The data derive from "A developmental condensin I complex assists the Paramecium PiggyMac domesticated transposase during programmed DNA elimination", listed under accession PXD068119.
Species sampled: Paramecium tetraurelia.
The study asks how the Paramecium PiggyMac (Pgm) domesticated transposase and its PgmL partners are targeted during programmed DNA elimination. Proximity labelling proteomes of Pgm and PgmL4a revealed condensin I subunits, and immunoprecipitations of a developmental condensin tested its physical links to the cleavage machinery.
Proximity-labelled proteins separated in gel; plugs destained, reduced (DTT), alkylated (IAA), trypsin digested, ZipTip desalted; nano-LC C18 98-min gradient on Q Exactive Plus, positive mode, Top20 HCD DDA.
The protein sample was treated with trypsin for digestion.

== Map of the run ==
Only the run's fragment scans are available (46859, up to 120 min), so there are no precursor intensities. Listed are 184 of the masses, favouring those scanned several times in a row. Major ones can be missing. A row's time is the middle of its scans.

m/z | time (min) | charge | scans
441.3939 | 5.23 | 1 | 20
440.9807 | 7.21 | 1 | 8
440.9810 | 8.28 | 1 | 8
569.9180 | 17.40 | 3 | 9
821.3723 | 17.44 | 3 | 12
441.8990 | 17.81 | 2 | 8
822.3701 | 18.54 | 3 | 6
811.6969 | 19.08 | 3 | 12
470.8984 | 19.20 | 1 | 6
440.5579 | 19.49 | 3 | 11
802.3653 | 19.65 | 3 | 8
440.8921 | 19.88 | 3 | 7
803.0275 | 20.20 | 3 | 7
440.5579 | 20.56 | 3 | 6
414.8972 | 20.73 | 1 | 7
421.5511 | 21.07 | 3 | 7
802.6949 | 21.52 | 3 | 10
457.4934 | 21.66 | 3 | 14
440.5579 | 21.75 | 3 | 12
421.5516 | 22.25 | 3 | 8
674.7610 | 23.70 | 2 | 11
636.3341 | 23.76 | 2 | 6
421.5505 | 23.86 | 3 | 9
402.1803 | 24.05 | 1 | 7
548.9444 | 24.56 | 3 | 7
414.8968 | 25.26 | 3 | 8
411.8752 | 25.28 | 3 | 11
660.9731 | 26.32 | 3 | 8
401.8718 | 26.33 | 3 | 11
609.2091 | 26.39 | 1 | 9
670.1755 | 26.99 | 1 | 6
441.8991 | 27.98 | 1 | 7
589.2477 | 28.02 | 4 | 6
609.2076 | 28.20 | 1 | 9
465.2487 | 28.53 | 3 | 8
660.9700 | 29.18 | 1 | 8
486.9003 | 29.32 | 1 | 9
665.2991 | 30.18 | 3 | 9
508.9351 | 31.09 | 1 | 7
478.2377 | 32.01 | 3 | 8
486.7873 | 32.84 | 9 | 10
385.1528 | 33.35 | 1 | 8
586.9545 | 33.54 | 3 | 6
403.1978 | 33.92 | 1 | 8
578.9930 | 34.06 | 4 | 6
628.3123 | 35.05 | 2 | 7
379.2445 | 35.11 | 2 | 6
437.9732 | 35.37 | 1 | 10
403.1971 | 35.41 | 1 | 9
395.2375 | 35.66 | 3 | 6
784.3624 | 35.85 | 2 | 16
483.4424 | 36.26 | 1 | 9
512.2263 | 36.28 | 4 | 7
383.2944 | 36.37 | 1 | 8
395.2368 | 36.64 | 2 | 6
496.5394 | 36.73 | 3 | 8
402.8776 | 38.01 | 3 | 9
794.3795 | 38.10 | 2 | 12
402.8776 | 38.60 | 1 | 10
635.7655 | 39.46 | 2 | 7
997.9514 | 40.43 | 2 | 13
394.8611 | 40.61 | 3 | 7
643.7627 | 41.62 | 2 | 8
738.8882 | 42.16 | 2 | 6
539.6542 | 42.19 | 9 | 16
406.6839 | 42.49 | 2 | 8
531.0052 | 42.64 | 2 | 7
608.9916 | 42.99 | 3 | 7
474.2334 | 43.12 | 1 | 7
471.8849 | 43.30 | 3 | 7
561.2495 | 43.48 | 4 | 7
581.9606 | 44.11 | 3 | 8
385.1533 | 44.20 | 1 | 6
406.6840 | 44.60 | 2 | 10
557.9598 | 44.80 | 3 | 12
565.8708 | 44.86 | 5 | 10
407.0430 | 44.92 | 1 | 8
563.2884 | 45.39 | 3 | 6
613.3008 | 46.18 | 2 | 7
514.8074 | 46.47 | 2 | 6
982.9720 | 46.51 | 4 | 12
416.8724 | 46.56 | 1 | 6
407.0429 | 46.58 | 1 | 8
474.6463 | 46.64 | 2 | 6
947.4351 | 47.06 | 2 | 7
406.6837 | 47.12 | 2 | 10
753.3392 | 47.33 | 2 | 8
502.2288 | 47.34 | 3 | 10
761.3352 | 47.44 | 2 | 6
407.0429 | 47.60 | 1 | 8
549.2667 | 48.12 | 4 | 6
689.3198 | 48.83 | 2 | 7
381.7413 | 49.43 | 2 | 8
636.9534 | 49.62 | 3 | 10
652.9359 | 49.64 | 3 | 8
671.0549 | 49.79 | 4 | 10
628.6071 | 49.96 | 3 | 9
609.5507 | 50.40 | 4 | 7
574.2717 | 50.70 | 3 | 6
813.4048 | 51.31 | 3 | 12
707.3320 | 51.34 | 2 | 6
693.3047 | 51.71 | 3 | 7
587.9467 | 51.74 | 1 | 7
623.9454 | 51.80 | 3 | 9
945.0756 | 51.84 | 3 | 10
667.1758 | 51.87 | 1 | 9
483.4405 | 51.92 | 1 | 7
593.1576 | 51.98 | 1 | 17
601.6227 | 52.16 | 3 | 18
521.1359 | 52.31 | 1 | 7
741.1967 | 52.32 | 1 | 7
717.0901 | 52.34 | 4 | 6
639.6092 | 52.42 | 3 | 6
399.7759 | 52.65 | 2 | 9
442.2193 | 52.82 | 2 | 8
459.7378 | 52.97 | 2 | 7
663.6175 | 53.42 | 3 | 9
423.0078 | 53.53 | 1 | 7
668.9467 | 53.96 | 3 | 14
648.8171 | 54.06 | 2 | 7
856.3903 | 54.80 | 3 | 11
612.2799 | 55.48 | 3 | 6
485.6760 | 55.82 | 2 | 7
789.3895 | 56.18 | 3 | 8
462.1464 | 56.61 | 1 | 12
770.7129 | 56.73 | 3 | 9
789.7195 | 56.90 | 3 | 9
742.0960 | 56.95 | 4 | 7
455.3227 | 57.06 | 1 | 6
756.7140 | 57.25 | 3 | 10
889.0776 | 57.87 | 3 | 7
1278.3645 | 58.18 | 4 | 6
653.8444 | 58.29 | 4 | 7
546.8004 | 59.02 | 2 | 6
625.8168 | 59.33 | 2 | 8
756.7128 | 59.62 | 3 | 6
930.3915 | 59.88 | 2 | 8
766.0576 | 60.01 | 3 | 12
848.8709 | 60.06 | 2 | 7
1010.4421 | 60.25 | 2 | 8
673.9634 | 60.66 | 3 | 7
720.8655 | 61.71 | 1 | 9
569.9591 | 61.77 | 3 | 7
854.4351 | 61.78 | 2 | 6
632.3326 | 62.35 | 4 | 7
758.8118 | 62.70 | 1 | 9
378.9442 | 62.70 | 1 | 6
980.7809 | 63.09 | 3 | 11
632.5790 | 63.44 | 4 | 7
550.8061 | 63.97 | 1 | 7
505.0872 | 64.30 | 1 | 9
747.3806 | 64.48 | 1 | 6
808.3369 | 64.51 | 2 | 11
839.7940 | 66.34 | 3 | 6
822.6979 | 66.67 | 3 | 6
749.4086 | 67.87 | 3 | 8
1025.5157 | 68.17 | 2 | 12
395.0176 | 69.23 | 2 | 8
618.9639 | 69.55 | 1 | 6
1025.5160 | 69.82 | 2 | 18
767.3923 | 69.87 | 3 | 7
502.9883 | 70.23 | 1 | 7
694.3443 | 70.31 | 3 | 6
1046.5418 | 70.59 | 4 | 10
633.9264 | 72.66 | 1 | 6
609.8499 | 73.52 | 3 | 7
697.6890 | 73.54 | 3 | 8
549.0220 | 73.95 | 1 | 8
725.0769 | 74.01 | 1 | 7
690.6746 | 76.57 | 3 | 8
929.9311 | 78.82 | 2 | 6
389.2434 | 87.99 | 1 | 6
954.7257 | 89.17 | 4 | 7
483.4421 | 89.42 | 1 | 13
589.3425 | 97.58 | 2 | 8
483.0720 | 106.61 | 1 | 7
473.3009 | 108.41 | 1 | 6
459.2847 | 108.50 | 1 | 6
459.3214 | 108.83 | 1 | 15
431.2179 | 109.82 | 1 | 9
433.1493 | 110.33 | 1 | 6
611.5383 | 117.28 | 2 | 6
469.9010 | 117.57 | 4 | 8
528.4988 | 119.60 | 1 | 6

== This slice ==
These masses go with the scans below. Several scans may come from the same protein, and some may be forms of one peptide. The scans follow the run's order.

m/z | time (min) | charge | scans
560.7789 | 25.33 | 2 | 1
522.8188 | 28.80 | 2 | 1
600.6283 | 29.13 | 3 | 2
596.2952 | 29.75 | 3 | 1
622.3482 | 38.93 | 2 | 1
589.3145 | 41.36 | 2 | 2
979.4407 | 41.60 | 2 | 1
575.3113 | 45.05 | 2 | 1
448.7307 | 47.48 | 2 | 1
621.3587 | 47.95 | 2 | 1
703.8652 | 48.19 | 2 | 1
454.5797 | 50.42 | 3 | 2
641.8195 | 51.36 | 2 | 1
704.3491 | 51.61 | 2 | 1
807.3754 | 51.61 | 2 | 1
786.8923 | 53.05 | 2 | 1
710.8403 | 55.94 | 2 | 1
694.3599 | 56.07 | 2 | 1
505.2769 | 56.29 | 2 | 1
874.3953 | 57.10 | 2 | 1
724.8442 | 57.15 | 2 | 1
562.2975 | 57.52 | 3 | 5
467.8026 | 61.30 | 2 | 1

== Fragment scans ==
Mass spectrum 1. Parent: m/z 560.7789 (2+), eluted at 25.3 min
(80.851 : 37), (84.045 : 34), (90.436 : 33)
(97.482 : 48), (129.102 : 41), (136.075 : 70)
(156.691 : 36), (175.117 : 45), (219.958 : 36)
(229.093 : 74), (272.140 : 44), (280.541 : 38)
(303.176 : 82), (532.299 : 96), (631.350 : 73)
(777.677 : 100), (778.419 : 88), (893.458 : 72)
Likeliest peptide: NNNFNTIAGR, probability 0.99
Ions assigned: y7 at 778.419; y3 at 303.176; b2 at 229.093; y6 at 631.350; y1 at 175.117

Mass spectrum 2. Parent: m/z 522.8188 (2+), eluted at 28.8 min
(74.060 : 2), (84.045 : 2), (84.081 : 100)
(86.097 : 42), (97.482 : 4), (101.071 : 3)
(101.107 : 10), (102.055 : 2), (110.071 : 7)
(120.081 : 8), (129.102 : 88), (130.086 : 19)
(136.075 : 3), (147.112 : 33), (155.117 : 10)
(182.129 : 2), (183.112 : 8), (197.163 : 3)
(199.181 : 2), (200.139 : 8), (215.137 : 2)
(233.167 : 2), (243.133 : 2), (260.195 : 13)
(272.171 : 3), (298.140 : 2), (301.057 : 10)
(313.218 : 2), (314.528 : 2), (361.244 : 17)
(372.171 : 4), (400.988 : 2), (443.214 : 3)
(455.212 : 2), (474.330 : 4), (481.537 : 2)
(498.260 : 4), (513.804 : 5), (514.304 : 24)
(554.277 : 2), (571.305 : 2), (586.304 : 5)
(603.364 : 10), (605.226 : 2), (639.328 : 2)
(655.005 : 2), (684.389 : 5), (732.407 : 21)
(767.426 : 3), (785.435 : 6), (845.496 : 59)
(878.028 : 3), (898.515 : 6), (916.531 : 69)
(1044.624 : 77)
Likeliest peptide: KALEEITLK, probability 0.99
Ions assigned: imm K-NH3 at 84.081; y1-H2O at 129.102; parent at 1044.624; y8 at 916.531; y7 at 845.496; imm L/I at 86.097; y1 at 147.112; parent-NH3++ at 514.304; y6 at 732.407; y1-NH3 at 130.086; y3 at 361.244; y2 at 260.195; y5 at 603.364; a1 at 101.107; b2 at 200.139; b2-NH3 at 183.112; b8 at 898.515; b7 at 785.435; b6 at 684.389; parent-H2O++ at 513.804; y4 at 474.330; int. LEE at 372.171; b7-H2O at 767.426; int. ALEE at 443.214; b5 at 571.305; imm E-H2O at 84.045; imm T at 74.060; int. IT at 215.137; b5-NH3 at 554.277; int. LE at 243.133; b3 at 313.218; imm E at 102.055; b2-H2O at 182.129

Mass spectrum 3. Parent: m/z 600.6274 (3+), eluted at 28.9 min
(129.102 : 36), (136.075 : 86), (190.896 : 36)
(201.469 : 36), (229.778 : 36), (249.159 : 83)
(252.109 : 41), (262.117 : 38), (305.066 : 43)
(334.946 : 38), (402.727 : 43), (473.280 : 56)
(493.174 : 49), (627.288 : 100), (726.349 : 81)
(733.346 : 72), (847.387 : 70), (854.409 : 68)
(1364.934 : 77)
Likeliest peptide: NHVFEVQVNGGNTEQK, probability 0.90
Ions assigned: b5 at 627.288; b6 at 726.349; y7 at 733.346; y8 at 847.387; b7 at 854.409; b2 at 252.109; y1-H2O at 129.102

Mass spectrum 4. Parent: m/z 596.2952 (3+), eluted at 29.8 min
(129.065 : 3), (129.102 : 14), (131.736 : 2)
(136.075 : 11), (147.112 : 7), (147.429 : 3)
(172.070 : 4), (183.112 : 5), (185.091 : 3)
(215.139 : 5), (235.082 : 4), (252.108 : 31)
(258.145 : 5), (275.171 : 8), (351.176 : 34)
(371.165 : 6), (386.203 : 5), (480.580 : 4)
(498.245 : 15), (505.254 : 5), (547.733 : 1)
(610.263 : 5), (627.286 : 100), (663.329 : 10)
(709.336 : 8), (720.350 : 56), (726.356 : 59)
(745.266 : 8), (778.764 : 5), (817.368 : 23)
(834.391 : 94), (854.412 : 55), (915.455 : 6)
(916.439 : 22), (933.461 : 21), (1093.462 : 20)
Likeliest peptide: NHVFEVQVNGGTTEQK, probability 0.99
Ions assigned: b5 at 627.286; y8 at 834.391; b6 at 726.356; y7 at 720.350; b7 at 854.412; b3 at 351.176; b2 at 252.108; y8-NH3 at 817.368; y9-NH3 at 916.439; y9 at 933.461; b4 at 498.245; y1-H2O at 129.102; y6 at 663.329; y2 at 275.171; y1 at 147.112; y9-H2O at 915.455; y2-NH3 at 258.145; y3-H2O at 386.203; b5-NH3 at 610.263; b2-NH3 at 235.082; int. NG at 172.070

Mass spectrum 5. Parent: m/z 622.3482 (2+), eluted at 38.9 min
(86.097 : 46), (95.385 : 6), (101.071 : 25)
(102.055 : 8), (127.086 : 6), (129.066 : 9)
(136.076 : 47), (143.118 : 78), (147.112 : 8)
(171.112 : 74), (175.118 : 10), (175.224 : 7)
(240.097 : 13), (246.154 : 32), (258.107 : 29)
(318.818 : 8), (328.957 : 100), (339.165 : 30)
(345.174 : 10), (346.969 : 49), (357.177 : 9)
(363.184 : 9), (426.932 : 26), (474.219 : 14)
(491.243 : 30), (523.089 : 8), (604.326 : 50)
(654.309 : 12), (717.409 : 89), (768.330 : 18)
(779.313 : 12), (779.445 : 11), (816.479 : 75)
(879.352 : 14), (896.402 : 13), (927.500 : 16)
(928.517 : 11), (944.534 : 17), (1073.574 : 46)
Likeliest peptide: AVEQVLIQESK, probability 0.99
Ions assigned: y6 at 717.409; a2 at 143.118; y7 at 816.479; b2 at 171.112; y5 at 604.326; imm L/I at 86.097; y9 at 1073.574; int. VEQ-H2O at 339.165; y4 at 491.243; int. EQ at 258.107; imm Q at 101.071; y8 at 944.534; y8-NH3 at 927.500; y4-NH3 at 474.219; int. EQ-H2O at 240.097; y3-H2O at 345.174; y3 at 363.184; int. VEQ at 357.177; y1 at 147.112; imm E at 102.055

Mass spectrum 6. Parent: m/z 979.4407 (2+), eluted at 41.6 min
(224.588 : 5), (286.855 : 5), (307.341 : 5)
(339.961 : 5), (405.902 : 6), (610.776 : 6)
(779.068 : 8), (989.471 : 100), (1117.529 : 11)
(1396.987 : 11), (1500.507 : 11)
Likeliest peptide: unassigned

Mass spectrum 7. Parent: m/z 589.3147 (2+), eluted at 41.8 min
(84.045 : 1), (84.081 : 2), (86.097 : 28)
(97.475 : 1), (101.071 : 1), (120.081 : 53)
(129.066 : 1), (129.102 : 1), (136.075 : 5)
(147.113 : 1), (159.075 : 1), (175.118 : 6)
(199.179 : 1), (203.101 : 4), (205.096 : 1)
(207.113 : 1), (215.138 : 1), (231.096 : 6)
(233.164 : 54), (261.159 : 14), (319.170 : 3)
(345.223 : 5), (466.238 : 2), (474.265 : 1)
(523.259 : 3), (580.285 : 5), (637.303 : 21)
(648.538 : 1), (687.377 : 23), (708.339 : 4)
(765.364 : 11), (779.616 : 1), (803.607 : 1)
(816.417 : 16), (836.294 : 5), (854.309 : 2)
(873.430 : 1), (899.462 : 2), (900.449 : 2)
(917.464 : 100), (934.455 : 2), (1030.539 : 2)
Likeliest peptide: FITEVNEAVR, probability 0.99
Ions assigned: y8 at 917.464; a2 at 233.164; imm F at 120.081; imm L/I at 86.097; y6 at 687.377; y7 at 816.417; b2 at 261.159; y1 at 175.118; int. TE at 231.096; y3 at 345.223; int. TE-CO at 203.101; y9 at 1030.539; y8-H2O at 899.462; y4 at 474.265; int. IT at 215.138; imm E-H2O at 84.045
Likely co-fragmented peptide: FSSC(cam)GGGGGSFGAGGGFGSR (3+, m/z 589.25): y3 at 319.170; y4 at 466.238; y5 at 523.259; y6 at 580.285; y7 at 637.303; y8 at 708.339; y9 at 765.364; b10 at 854.309

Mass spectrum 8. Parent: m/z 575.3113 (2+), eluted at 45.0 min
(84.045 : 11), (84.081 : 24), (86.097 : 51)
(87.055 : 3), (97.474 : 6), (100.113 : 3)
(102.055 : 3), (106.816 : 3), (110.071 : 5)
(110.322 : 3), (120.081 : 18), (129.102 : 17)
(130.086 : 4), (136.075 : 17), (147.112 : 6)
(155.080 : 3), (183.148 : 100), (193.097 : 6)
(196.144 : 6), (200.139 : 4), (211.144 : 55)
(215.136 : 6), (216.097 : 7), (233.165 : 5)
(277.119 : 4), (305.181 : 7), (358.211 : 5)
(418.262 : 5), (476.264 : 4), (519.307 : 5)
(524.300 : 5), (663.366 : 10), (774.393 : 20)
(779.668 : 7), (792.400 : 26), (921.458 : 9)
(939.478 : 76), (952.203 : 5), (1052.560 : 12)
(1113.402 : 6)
Likeliest peptide: PLFESGTLGTK, probability 0.99
Ions assigned: a2 at 183.148; y9 at 939.478; b2 at 211.144; imm L/I at 86.097; y8 at 792.400; imm K-NH3 at 84.081; y8-H2O at 774.393; imm F at 120.081; y1-H2O at 129.102; y10 at 1052.560; imm E-H2O at 84.045; y7 at 663.366; y9-H2O at 921.458; y3 at 305.181; int. TL at 215.136; y1 at 147.112; y4 at 418.262; y5 at 519.307; b3 at 358.211; y1-NH3 at 130.086; int. FE at 277.119; imm E at 102.055

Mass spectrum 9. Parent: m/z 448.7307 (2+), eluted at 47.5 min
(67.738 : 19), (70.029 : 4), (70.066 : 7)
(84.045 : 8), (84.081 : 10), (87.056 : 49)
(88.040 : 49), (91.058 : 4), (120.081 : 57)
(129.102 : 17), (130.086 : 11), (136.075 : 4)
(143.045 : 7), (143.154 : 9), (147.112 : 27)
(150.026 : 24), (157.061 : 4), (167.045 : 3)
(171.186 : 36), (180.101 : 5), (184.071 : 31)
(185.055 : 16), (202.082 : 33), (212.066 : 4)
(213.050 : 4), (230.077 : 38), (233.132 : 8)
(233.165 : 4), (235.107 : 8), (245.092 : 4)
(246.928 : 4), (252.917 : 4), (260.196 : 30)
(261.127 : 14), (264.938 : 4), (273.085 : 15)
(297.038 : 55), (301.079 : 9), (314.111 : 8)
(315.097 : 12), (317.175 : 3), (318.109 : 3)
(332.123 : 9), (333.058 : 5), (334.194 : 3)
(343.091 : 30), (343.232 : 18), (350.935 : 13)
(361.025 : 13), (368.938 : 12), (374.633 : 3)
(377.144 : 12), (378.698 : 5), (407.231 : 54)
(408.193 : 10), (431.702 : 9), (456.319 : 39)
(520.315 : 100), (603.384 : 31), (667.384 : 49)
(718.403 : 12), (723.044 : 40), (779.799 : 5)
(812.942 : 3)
Likeliest peptide: NDFLM(ox)LK, probability 0.99
Ions assigned: y4 at 520.315; imm F at 120.081; y3 at 407.231; y5 at 667.384; a1 at 87.056; imm D at 88.040; y4-CH4SO at 456.319; b2 at 230.077; a2 at 202.082; y5-CH4SO at 603.384; y2 at 260.196; y1 at 147.112; y3-CH4SO at 343.232; y1-H2O at 129.102; int. LM(ox) at 261.127; b3 at 377.144; y1-NH3 at 130.086; imm K-NH3 at 84.081; int. FLM(ox) at 408.193; int. LM(ox)-CO at 233.132; b2-NH3 at 213.050; b2-H2O at 212.066; y5++ at 334.194

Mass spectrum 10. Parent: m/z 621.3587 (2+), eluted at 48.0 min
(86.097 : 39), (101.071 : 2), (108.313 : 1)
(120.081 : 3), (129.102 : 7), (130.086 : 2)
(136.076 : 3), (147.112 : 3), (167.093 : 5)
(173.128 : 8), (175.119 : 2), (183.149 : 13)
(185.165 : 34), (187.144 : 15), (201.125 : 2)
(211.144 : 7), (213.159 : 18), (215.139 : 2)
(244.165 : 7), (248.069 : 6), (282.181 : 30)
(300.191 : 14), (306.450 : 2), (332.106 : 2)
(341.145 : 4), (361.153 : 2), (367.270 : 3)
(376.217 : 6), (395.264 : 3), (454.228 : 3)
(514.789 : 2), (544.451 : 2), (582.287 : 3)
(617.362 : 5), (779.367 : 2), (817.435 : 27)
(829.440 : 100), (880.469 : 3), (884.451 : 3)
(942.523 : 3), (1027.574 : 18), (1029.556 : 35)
Likeliest peptide: VISIPDQIQTK, probability 0.99
Ions assigned: y7 at 829.440; imm L/I at 86.097; y9 at 1029.556; a2 at 185.165; b3-H2O at 282.181; b2 at 213.159; b3 at 300.191; int. IP-CO at 183.149; int. IS-CO at 173.128; int. IP at 211.144; y1-H2O at 129.102; y3 at 376.217; y5 at 617.362; int. PDQ at 341.145; y1 at 147.112; int. PDQIQ at 582.287; int. IPDQ at 454.228; y8 at 942.523; b4-H2O at 395.264; imm Q at 101.071; int. IS at 201.125; y1-NH3 at 130.086

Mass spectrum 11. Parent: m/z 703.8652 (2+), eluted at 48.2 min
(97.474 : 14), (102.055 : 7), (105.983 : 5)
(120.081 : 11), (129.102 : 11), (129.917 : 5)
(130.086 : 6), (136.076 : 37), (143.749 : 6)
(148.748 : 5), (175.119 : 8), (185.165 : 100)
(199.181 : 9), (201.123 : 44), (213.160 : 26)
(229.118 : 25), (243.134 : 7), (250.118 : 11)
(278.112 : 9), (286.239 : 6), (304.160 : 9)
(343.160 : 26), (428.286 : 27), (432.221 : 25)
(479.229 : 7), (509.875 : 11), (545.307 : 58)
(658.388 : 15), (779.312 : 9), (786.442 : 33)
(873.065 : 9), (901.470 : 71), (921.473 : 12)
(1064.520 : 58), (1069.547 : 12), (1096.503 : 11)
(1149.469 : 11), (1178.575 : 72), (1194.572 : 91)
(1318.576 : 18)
Likeliest peptide: no confident match

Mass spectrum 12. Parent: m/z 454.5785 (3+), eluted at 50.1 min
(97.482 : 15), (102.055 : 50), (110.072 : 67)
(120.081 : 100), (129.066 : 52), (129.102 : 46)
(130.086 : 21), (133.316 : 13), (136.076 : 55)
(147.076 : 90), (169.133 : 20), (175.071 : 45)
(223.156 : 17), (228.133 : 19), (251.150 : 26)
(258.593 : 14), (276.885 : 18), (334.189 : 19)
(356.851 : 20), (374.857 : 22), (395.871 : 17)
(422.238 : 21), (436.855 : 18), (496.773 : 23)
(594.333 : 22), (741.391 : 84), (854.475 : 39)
Likeliest peptide: SSPVHLTAFAGFK, probability 0.90
Ions assigned: imm F at 120.081; a2 at 147.076; y7 at 741.391; imm H at 110.072; int. AG at 129.066; y1-H2O at 129.102; b2 at 175.071; y8 at 854.475; int. HL at 251.150; y11++ at 594.333; y1-NH3 at 130.086; y4 at 422.238; int. PVH at 334.189; int. HL-CO at 223.156

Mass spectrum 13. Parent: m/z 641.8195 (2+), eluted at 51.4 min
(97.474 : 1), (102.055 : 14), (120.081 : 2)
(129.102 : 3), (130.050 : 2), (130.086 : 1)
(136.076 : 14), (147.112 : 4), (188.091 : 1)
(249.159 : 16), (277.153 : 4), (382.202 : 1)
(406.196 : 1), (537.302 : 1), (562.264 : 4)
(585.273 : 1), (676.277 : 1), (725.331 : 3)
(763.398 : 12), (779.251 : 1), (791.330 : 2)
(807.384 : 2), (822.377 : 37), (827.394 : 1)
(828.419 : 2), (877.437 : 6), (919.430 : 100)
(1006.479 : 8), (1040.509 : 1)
Likeliest peptide: YLENPENYLK, probability 0.99
Ions assigned: a2 at 249.159; imm Y at 136.076; imm E at 102.055; y6 at 763.398; y8 at 1006.479; y7 at 877.437; b2 at 277.153; y1 at 147.112; y1-H2O at 129.102; y6++ at 382.202; y4 at 537.302; y1-NH3 at 130.086; b3 at 406.196

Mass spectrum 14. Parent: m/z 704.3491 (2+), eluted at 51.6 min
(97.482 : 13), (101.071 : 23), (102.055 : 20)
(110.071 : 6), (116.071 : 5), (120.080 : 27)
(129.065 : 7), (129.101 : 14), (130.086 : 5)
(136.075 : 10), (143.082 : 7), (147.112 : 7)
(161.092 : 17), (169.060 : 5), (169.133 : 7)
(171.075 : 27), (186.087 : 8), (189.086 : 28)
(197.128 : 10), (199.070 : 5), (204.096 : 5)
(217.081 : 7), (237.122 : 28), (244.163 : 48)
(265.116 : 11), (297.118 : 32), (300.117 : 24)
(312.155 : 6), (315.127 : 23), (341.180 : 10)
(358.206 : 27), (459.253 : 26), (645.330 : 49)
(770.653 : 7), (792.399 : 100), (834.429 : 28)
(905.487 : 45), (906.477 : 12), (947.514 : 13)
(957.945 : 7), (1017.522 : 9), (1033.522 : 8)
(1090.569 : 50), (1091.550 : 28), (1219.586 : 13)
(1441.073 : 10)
Likeliest peptide: TSEGQLFWTNPK, probability 0.99
Ions assigned: y6 at 792.399; y9 at 1090.569; y5 at 645.330; y2 at 244.163; y7 at 905.487; int. EGQ-H2O at 297.118; b2 at 189.086; y3 at 358.206; b2-H2O at 171.075; imm F at 120.080; y4 at 459.253; b3-H2O at 300.117; imm Q at 101.071; int. EGQ at 315.127; imm E at 102.055; a2 at 161.092; y1-H2O at 129.101; y3-NH3 at 341.180; int. GQ at 186.087; y1 at 147.112; int. SE at 217.081; int. SE-H2O at 199.070; y1-NH3 at 130.086

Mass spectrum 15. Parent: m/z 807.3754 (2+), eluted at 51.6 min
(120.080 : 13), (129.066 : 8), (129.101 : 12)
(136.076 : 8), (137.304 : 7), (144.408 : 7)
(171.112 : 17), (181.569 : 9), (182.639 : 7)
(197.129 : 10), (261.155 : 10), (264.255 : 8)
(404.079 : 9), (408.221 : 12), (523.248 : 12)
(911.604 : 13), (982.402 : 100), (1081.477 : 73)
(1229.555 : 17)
Likeliest peptide: LGAGSFVNTEDDFNK, probability 0.90
Ions assigned: y8 at 982.402; y9 at 1081.477; b2 at 171.112; imm F at 120.080; y3 at 408.221; y4 at 523.248; y1-H2O at 129.101; y2 at 261.155; int. GA at 129.066

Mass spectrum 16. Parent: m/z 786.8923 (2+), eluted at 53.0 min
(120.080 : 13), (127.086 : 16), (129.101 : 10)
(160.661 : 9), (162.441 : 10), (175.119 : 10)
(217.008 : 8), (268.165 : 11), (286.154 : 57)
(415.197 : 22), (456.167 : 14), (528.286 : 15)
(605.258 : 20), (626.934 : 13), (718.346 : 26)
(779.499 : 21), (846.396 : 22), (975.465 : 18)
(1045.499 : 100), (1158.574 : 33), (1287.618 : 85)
Likeliest peptide: VWELAQQINNSDR, probability 0.99
Ions assigned: y9 at 1045.499; y11 at 1287.618; b2 at 286.154; y10 at 1158.574; y6 at 718.346; y7 at 846.396; b3 at 415.197; y5 at 605.258; b4 at 528.286; y1 at 175.119

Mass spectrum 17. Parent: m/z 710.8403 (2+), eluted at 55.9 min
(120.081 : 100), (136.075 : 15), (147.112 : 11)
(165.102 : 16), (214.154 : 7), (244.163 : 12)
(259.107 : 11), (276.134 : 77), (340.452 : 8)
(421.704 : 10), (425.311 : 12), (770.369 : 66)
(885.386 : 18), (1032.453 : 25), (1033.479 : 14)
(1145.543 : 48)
Likeliest peptide: FQIFDPNGEEPK, probability 0.99
Ions assigned: imm F at 120.081; b2 at 276.134; y7 at 770.369; y10 at 1145.543; y9 at 1032.453; y8 at 885.386; y2 at 244.163; y1 at 147.112; b2-NH3 at 259.107

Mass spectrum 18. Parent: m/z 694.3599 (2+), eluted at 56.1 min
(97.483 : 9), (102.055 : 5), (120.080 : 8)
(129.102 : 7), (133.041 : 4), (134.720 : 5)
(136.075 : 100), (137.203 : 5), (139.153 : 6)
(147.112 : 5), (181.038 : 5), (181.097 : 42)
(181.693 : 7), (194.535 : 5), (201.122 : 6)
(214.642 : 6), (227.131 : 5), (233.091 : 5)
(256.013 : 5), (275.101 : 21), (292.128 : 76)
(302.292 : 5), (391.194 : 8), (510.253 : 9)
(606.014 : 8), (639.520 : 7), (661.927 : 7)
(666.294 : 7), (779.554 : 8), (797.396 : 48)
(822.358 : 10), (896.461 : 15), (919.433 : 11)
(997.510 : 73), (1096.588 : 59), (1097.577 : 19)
Likeliest peptide: YQVTVSSITFDK, probability 0.99
Ions assigned: imm Y at 136.075; b2 at 292.128; y9 at 997.510; y10 at 1096.588; y7 at 797.396; b2-NH3 at 275.101; y8 at 896.461; y4 at 510.253; b3 at 391.194; imm F at 120.080; y1-H2O at 129.102; int. VT at 201.122; y1 at 147.112

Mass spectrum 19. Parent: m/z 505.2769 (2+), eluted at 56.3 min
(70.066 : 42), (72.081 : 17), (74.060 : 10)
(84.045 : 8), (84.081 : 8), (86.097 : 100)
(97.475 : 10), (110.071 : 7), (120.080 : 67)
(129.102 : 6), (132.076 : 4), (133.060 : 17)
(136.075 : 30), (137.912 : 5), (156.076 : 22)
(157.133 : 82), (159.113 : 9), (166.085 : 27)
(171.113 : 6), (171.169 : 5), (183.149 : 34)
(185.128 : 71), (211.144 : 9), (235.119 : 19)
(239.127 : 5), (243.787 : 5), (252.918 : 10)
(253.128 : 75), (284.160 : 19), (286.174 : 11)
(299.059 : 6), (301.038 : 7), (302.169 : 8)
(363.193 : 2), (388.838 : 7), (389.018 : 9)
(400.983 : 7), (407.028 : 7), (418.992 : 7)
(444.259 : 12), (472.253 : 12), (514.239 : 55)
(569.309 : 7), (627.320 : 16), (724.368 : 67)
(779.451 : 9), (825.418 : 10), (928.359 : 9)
Likeliest peptide: AITPLGGFPH, probability 0.99
Ions assigned: imm L/I at 86.097; a2 at 157.133; y2 at 253.128; b2 at 185.128; imm F at 120.080; y7 at 724.368; y5 at 514.239; imm P at 70.066; int. PL-CO at 183.149; y1 at 156.076; y2-H2O at 235.119; y6 at 627.320; int. PLGGF at 472.253; b3 at 286.174; imm T at 74.060; y8 at 825.418; int. PL at 211.144; int. PLGGFP at 569.309; imm H at 110.071; int. LG at 171.113

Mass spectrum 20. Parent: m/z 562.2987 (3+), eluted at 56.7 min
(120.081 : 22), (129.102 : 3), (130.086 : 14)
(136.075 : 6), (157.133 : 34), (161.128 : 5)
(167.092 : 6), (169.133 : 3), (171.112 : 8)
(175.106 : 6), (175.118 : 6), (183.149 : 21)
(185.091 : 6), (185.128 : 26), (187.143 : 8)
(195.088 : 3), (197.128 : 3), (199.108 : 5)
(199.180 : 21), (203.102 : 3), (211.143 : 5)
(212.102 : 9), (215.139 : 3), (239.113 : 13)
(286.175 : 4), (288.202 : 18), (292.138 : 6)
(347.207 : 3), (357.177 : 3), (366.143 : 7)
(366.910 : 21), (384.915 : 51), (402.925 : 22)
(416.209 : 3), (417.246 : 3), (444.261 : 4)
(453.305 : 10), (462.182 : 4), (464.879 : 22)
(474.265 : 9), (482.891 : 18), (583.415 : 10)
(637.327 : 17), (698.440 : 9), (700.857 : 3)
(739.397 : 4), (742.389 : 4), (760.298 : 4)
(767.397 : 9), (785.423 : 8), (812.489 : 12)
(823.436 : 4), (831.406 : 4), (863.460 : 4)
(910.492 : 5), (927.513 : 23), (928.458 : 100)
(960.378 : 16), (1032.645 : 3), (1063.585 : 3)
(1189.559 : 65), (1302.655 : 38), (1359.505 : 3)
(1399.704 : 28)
Compared with scan 19, the neutral mass is about 675.34 Da heavier. Recurring here: scan 19's b2 and b3. Moved by the same mass: scan 19's y1 to 831.406 (y6 here), y2 to 928.458 (y7 here), y5 to 1189.559 (y10 here), y6 to 1302.655 (y11 here), y7 to 1399.704 (y12 here).
Likeliest peptide: AITPLGGFPH(cam)YGEIR, probability 0.90
Ions assigned: y7 at 928.458; y10 at 1189.559; y11 at 1302.655; a2 at 157.133; y12 at 1399.704; b2 at 185.128; imm F at 120.081; int. PL-CO at 183.149; y2 at 288.202; y5 at 637.327; y4 at 474.265; int. IT-CO at 187.143; int. LG at 171.112; int. PH(cam) at 292.138; imm Y at 136.075; y1 at 175.118; int. PL at 211.143; int. TP at 199.108; y6 at 831.406; b3 at 286.175; int. IT-H2O at 197.128; y6++ at 416.209; int. IT at 215.139; y3 at 417.246

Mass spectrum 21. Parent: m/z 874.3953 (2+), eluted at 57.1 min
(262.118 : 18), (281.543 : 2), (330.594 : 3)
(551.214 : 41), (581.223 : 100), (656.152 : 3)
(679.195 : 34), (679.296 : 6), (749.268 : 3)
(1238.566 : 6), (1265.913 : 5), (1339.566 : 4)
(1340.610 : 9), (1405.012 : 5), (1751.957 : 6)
Likeliest peptide: FNFTGTDVDLQESM(ox)K, probability 0.60
Ions assigned: b2 at 262.118; b11 at 1238.566

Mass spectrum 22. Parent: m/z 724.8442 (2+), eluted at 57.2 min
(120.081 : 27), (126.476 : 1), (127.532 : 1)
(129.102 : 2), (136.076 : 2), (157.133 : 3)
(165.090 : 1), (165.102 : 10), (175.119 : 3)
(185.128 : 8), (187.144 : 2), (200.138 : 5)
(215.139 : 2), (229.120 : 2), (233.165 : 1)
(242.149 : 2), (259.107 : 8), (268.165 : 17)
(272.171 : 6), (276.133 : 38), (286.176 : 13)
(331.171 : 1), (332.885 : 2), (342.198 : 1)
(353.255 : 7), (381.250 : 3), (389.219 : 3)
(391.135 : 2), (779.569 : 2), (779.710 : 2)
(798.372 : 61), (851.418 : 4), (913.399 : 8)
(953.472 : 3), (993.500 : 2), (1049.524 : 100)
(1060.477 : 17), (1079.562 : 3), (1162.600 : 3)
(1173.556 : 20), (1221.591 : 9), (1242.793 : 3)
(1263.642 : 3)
Likeliest peptide: FQIFDPNGEEPR, probability 0.99
Ions assigned: y7 at 798.372; b2 at 276.133; imm F at 120.081; y10 at 1173.556; y9 at 1060.477; y8 at 913.399; b2-NH3 at 259.107; y2 at 272.171; b3 at 389.219; y1 at 175.119; int. QI at 242.149

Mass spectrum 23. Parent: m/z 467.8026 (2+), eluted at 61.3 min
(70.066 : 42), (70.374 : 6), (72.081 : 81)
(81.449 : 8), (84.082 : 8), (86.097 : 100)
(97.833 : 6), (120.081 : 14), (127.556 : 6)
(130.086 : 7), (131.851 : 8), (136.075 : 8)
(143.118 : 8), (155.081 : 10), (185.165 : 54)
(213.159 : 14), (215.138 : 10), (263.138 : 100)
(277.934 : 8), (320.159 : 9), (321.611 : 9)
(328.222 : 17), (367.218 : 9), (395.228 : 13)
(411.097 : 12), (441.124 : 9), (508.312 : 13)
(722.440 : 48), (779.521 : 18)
Likeliest peptide: VLTILFTK, probability 0.90
Ions assigned: imm L/I at 86.097; imm V at 72.081; a2 at 185.165; y6 at 722.440; int. LTI at 328.222; b2 at 213.159; imm F at 120.081; y4 at 508.312; y3 at 395.228; int. LT at 215.138; imm K-NH3 at 84.082; y1-NH3 at 130.086

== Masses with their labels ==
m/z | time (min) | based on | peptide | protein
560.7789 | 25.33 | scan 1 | NNNFNTIAGR | Uncharacterized protein (A0C372)
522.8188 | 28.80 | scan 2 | KALEEITLK | 60S ribosomal protein L3 (A0DGR6)
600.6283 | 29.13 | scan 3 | NHVFEVQVNGGNTEQK | 60S ribosomal protein L3 (A0DGR6)
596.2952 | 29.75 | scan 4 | NHVFEVQVNGGTTEQK | a variant or close relative of 60S ribosomal protein L3 (A0DGR6)
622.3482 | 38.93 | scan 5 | AVEQVLIQESK | Uncharacterized protein (A0C372)
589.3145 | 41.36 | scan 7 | FITEVNEAVR | E1 ubiquitin-activating enzyme (A0E0I6)
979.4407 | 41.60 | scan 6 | not assigned | -
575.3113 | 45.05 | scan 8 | PLFESGTLGTK | E1 ubiquitin-activating enzyme (A0E0I6)
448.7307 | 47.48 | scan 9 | NDFLM(ox)LK | 60S ribosomal protein L3 (A0DGR6)
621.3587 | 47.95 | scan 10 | VISIPDQIQTK | Uncharacterized protein (A0BEW9)
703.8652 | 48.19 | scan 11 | not assigned | -
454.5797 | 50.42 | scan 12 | SSPVHLTAFAGFK | a variant or close relative of 60S ribosomal protein L3 (A0DGR6)
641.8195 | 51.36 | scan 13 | YLENPENYLK | a variant or close relative of E1 ubiquitin-activating enzyme (A0E0I6)
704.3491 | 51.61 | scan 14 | TSEGQLFWTNPK | E1 ubiquitin-activating enzyme (A0E0I6)
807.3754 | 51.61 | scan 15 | LGAGSFVNTEDDFNK | Uncharacterized protein (A0C372)
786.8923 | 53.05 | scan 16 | VWELAQQINNSDR | E1 ubiquitin-activating enzyme (A0E0I6)
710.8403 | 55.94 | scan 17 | FQIFDPNGEEPK | a variant or close relative of E1 ubiquitin-activating enzyme (A0E0I6)
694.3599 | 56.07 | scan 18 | YQVTVSSITFDK | a variant or close relative of E1 ubiquitin-activating enzyme (A0E0I6)
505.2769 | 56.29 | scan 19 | AITPLGGFPH | 60S ribosomal protein L3 (A0DGR6)
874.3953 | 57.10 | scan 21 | FNFTGTDVDLQESM(ox)K (uncertain) | Uncharacterized protein (A0BEW9), if the peptide is right
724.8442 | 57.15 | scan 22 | FQIFDPNGEEPR | E1 ubiquitin-activating enzyme (A0E0I6)
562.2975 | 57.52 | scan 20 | AITPLGGFPH(cam)YGEIR | 60S ribosomal protein L3 (A0DGR6)
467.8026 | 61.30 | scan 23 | VLTILFTK | Uncharacterized protein (A0C372)

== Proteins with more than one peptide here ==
- Scans 1, 5, 15 and 23: 4 peptides of Uncharacterized protein (GSPATT00034717001, A0C372). These scans cover residues 10-17, 195-204, 736-750 and 1184-1194 of its 1475 residues.
- Scans 2, 3, 4, 9, 12, 19 and 20: 7 peptides of 60S ribosomal protein L3 (GSPATT00002362001, A0DGR6) or of its close relatives.
- Scans 7, 8, 13, 14, 16, 17, 18 and 22: 8 peptides of E1 ubiquitin-activating enzyme (GSPATT00021971001, A0E0I6) or of its close relatives.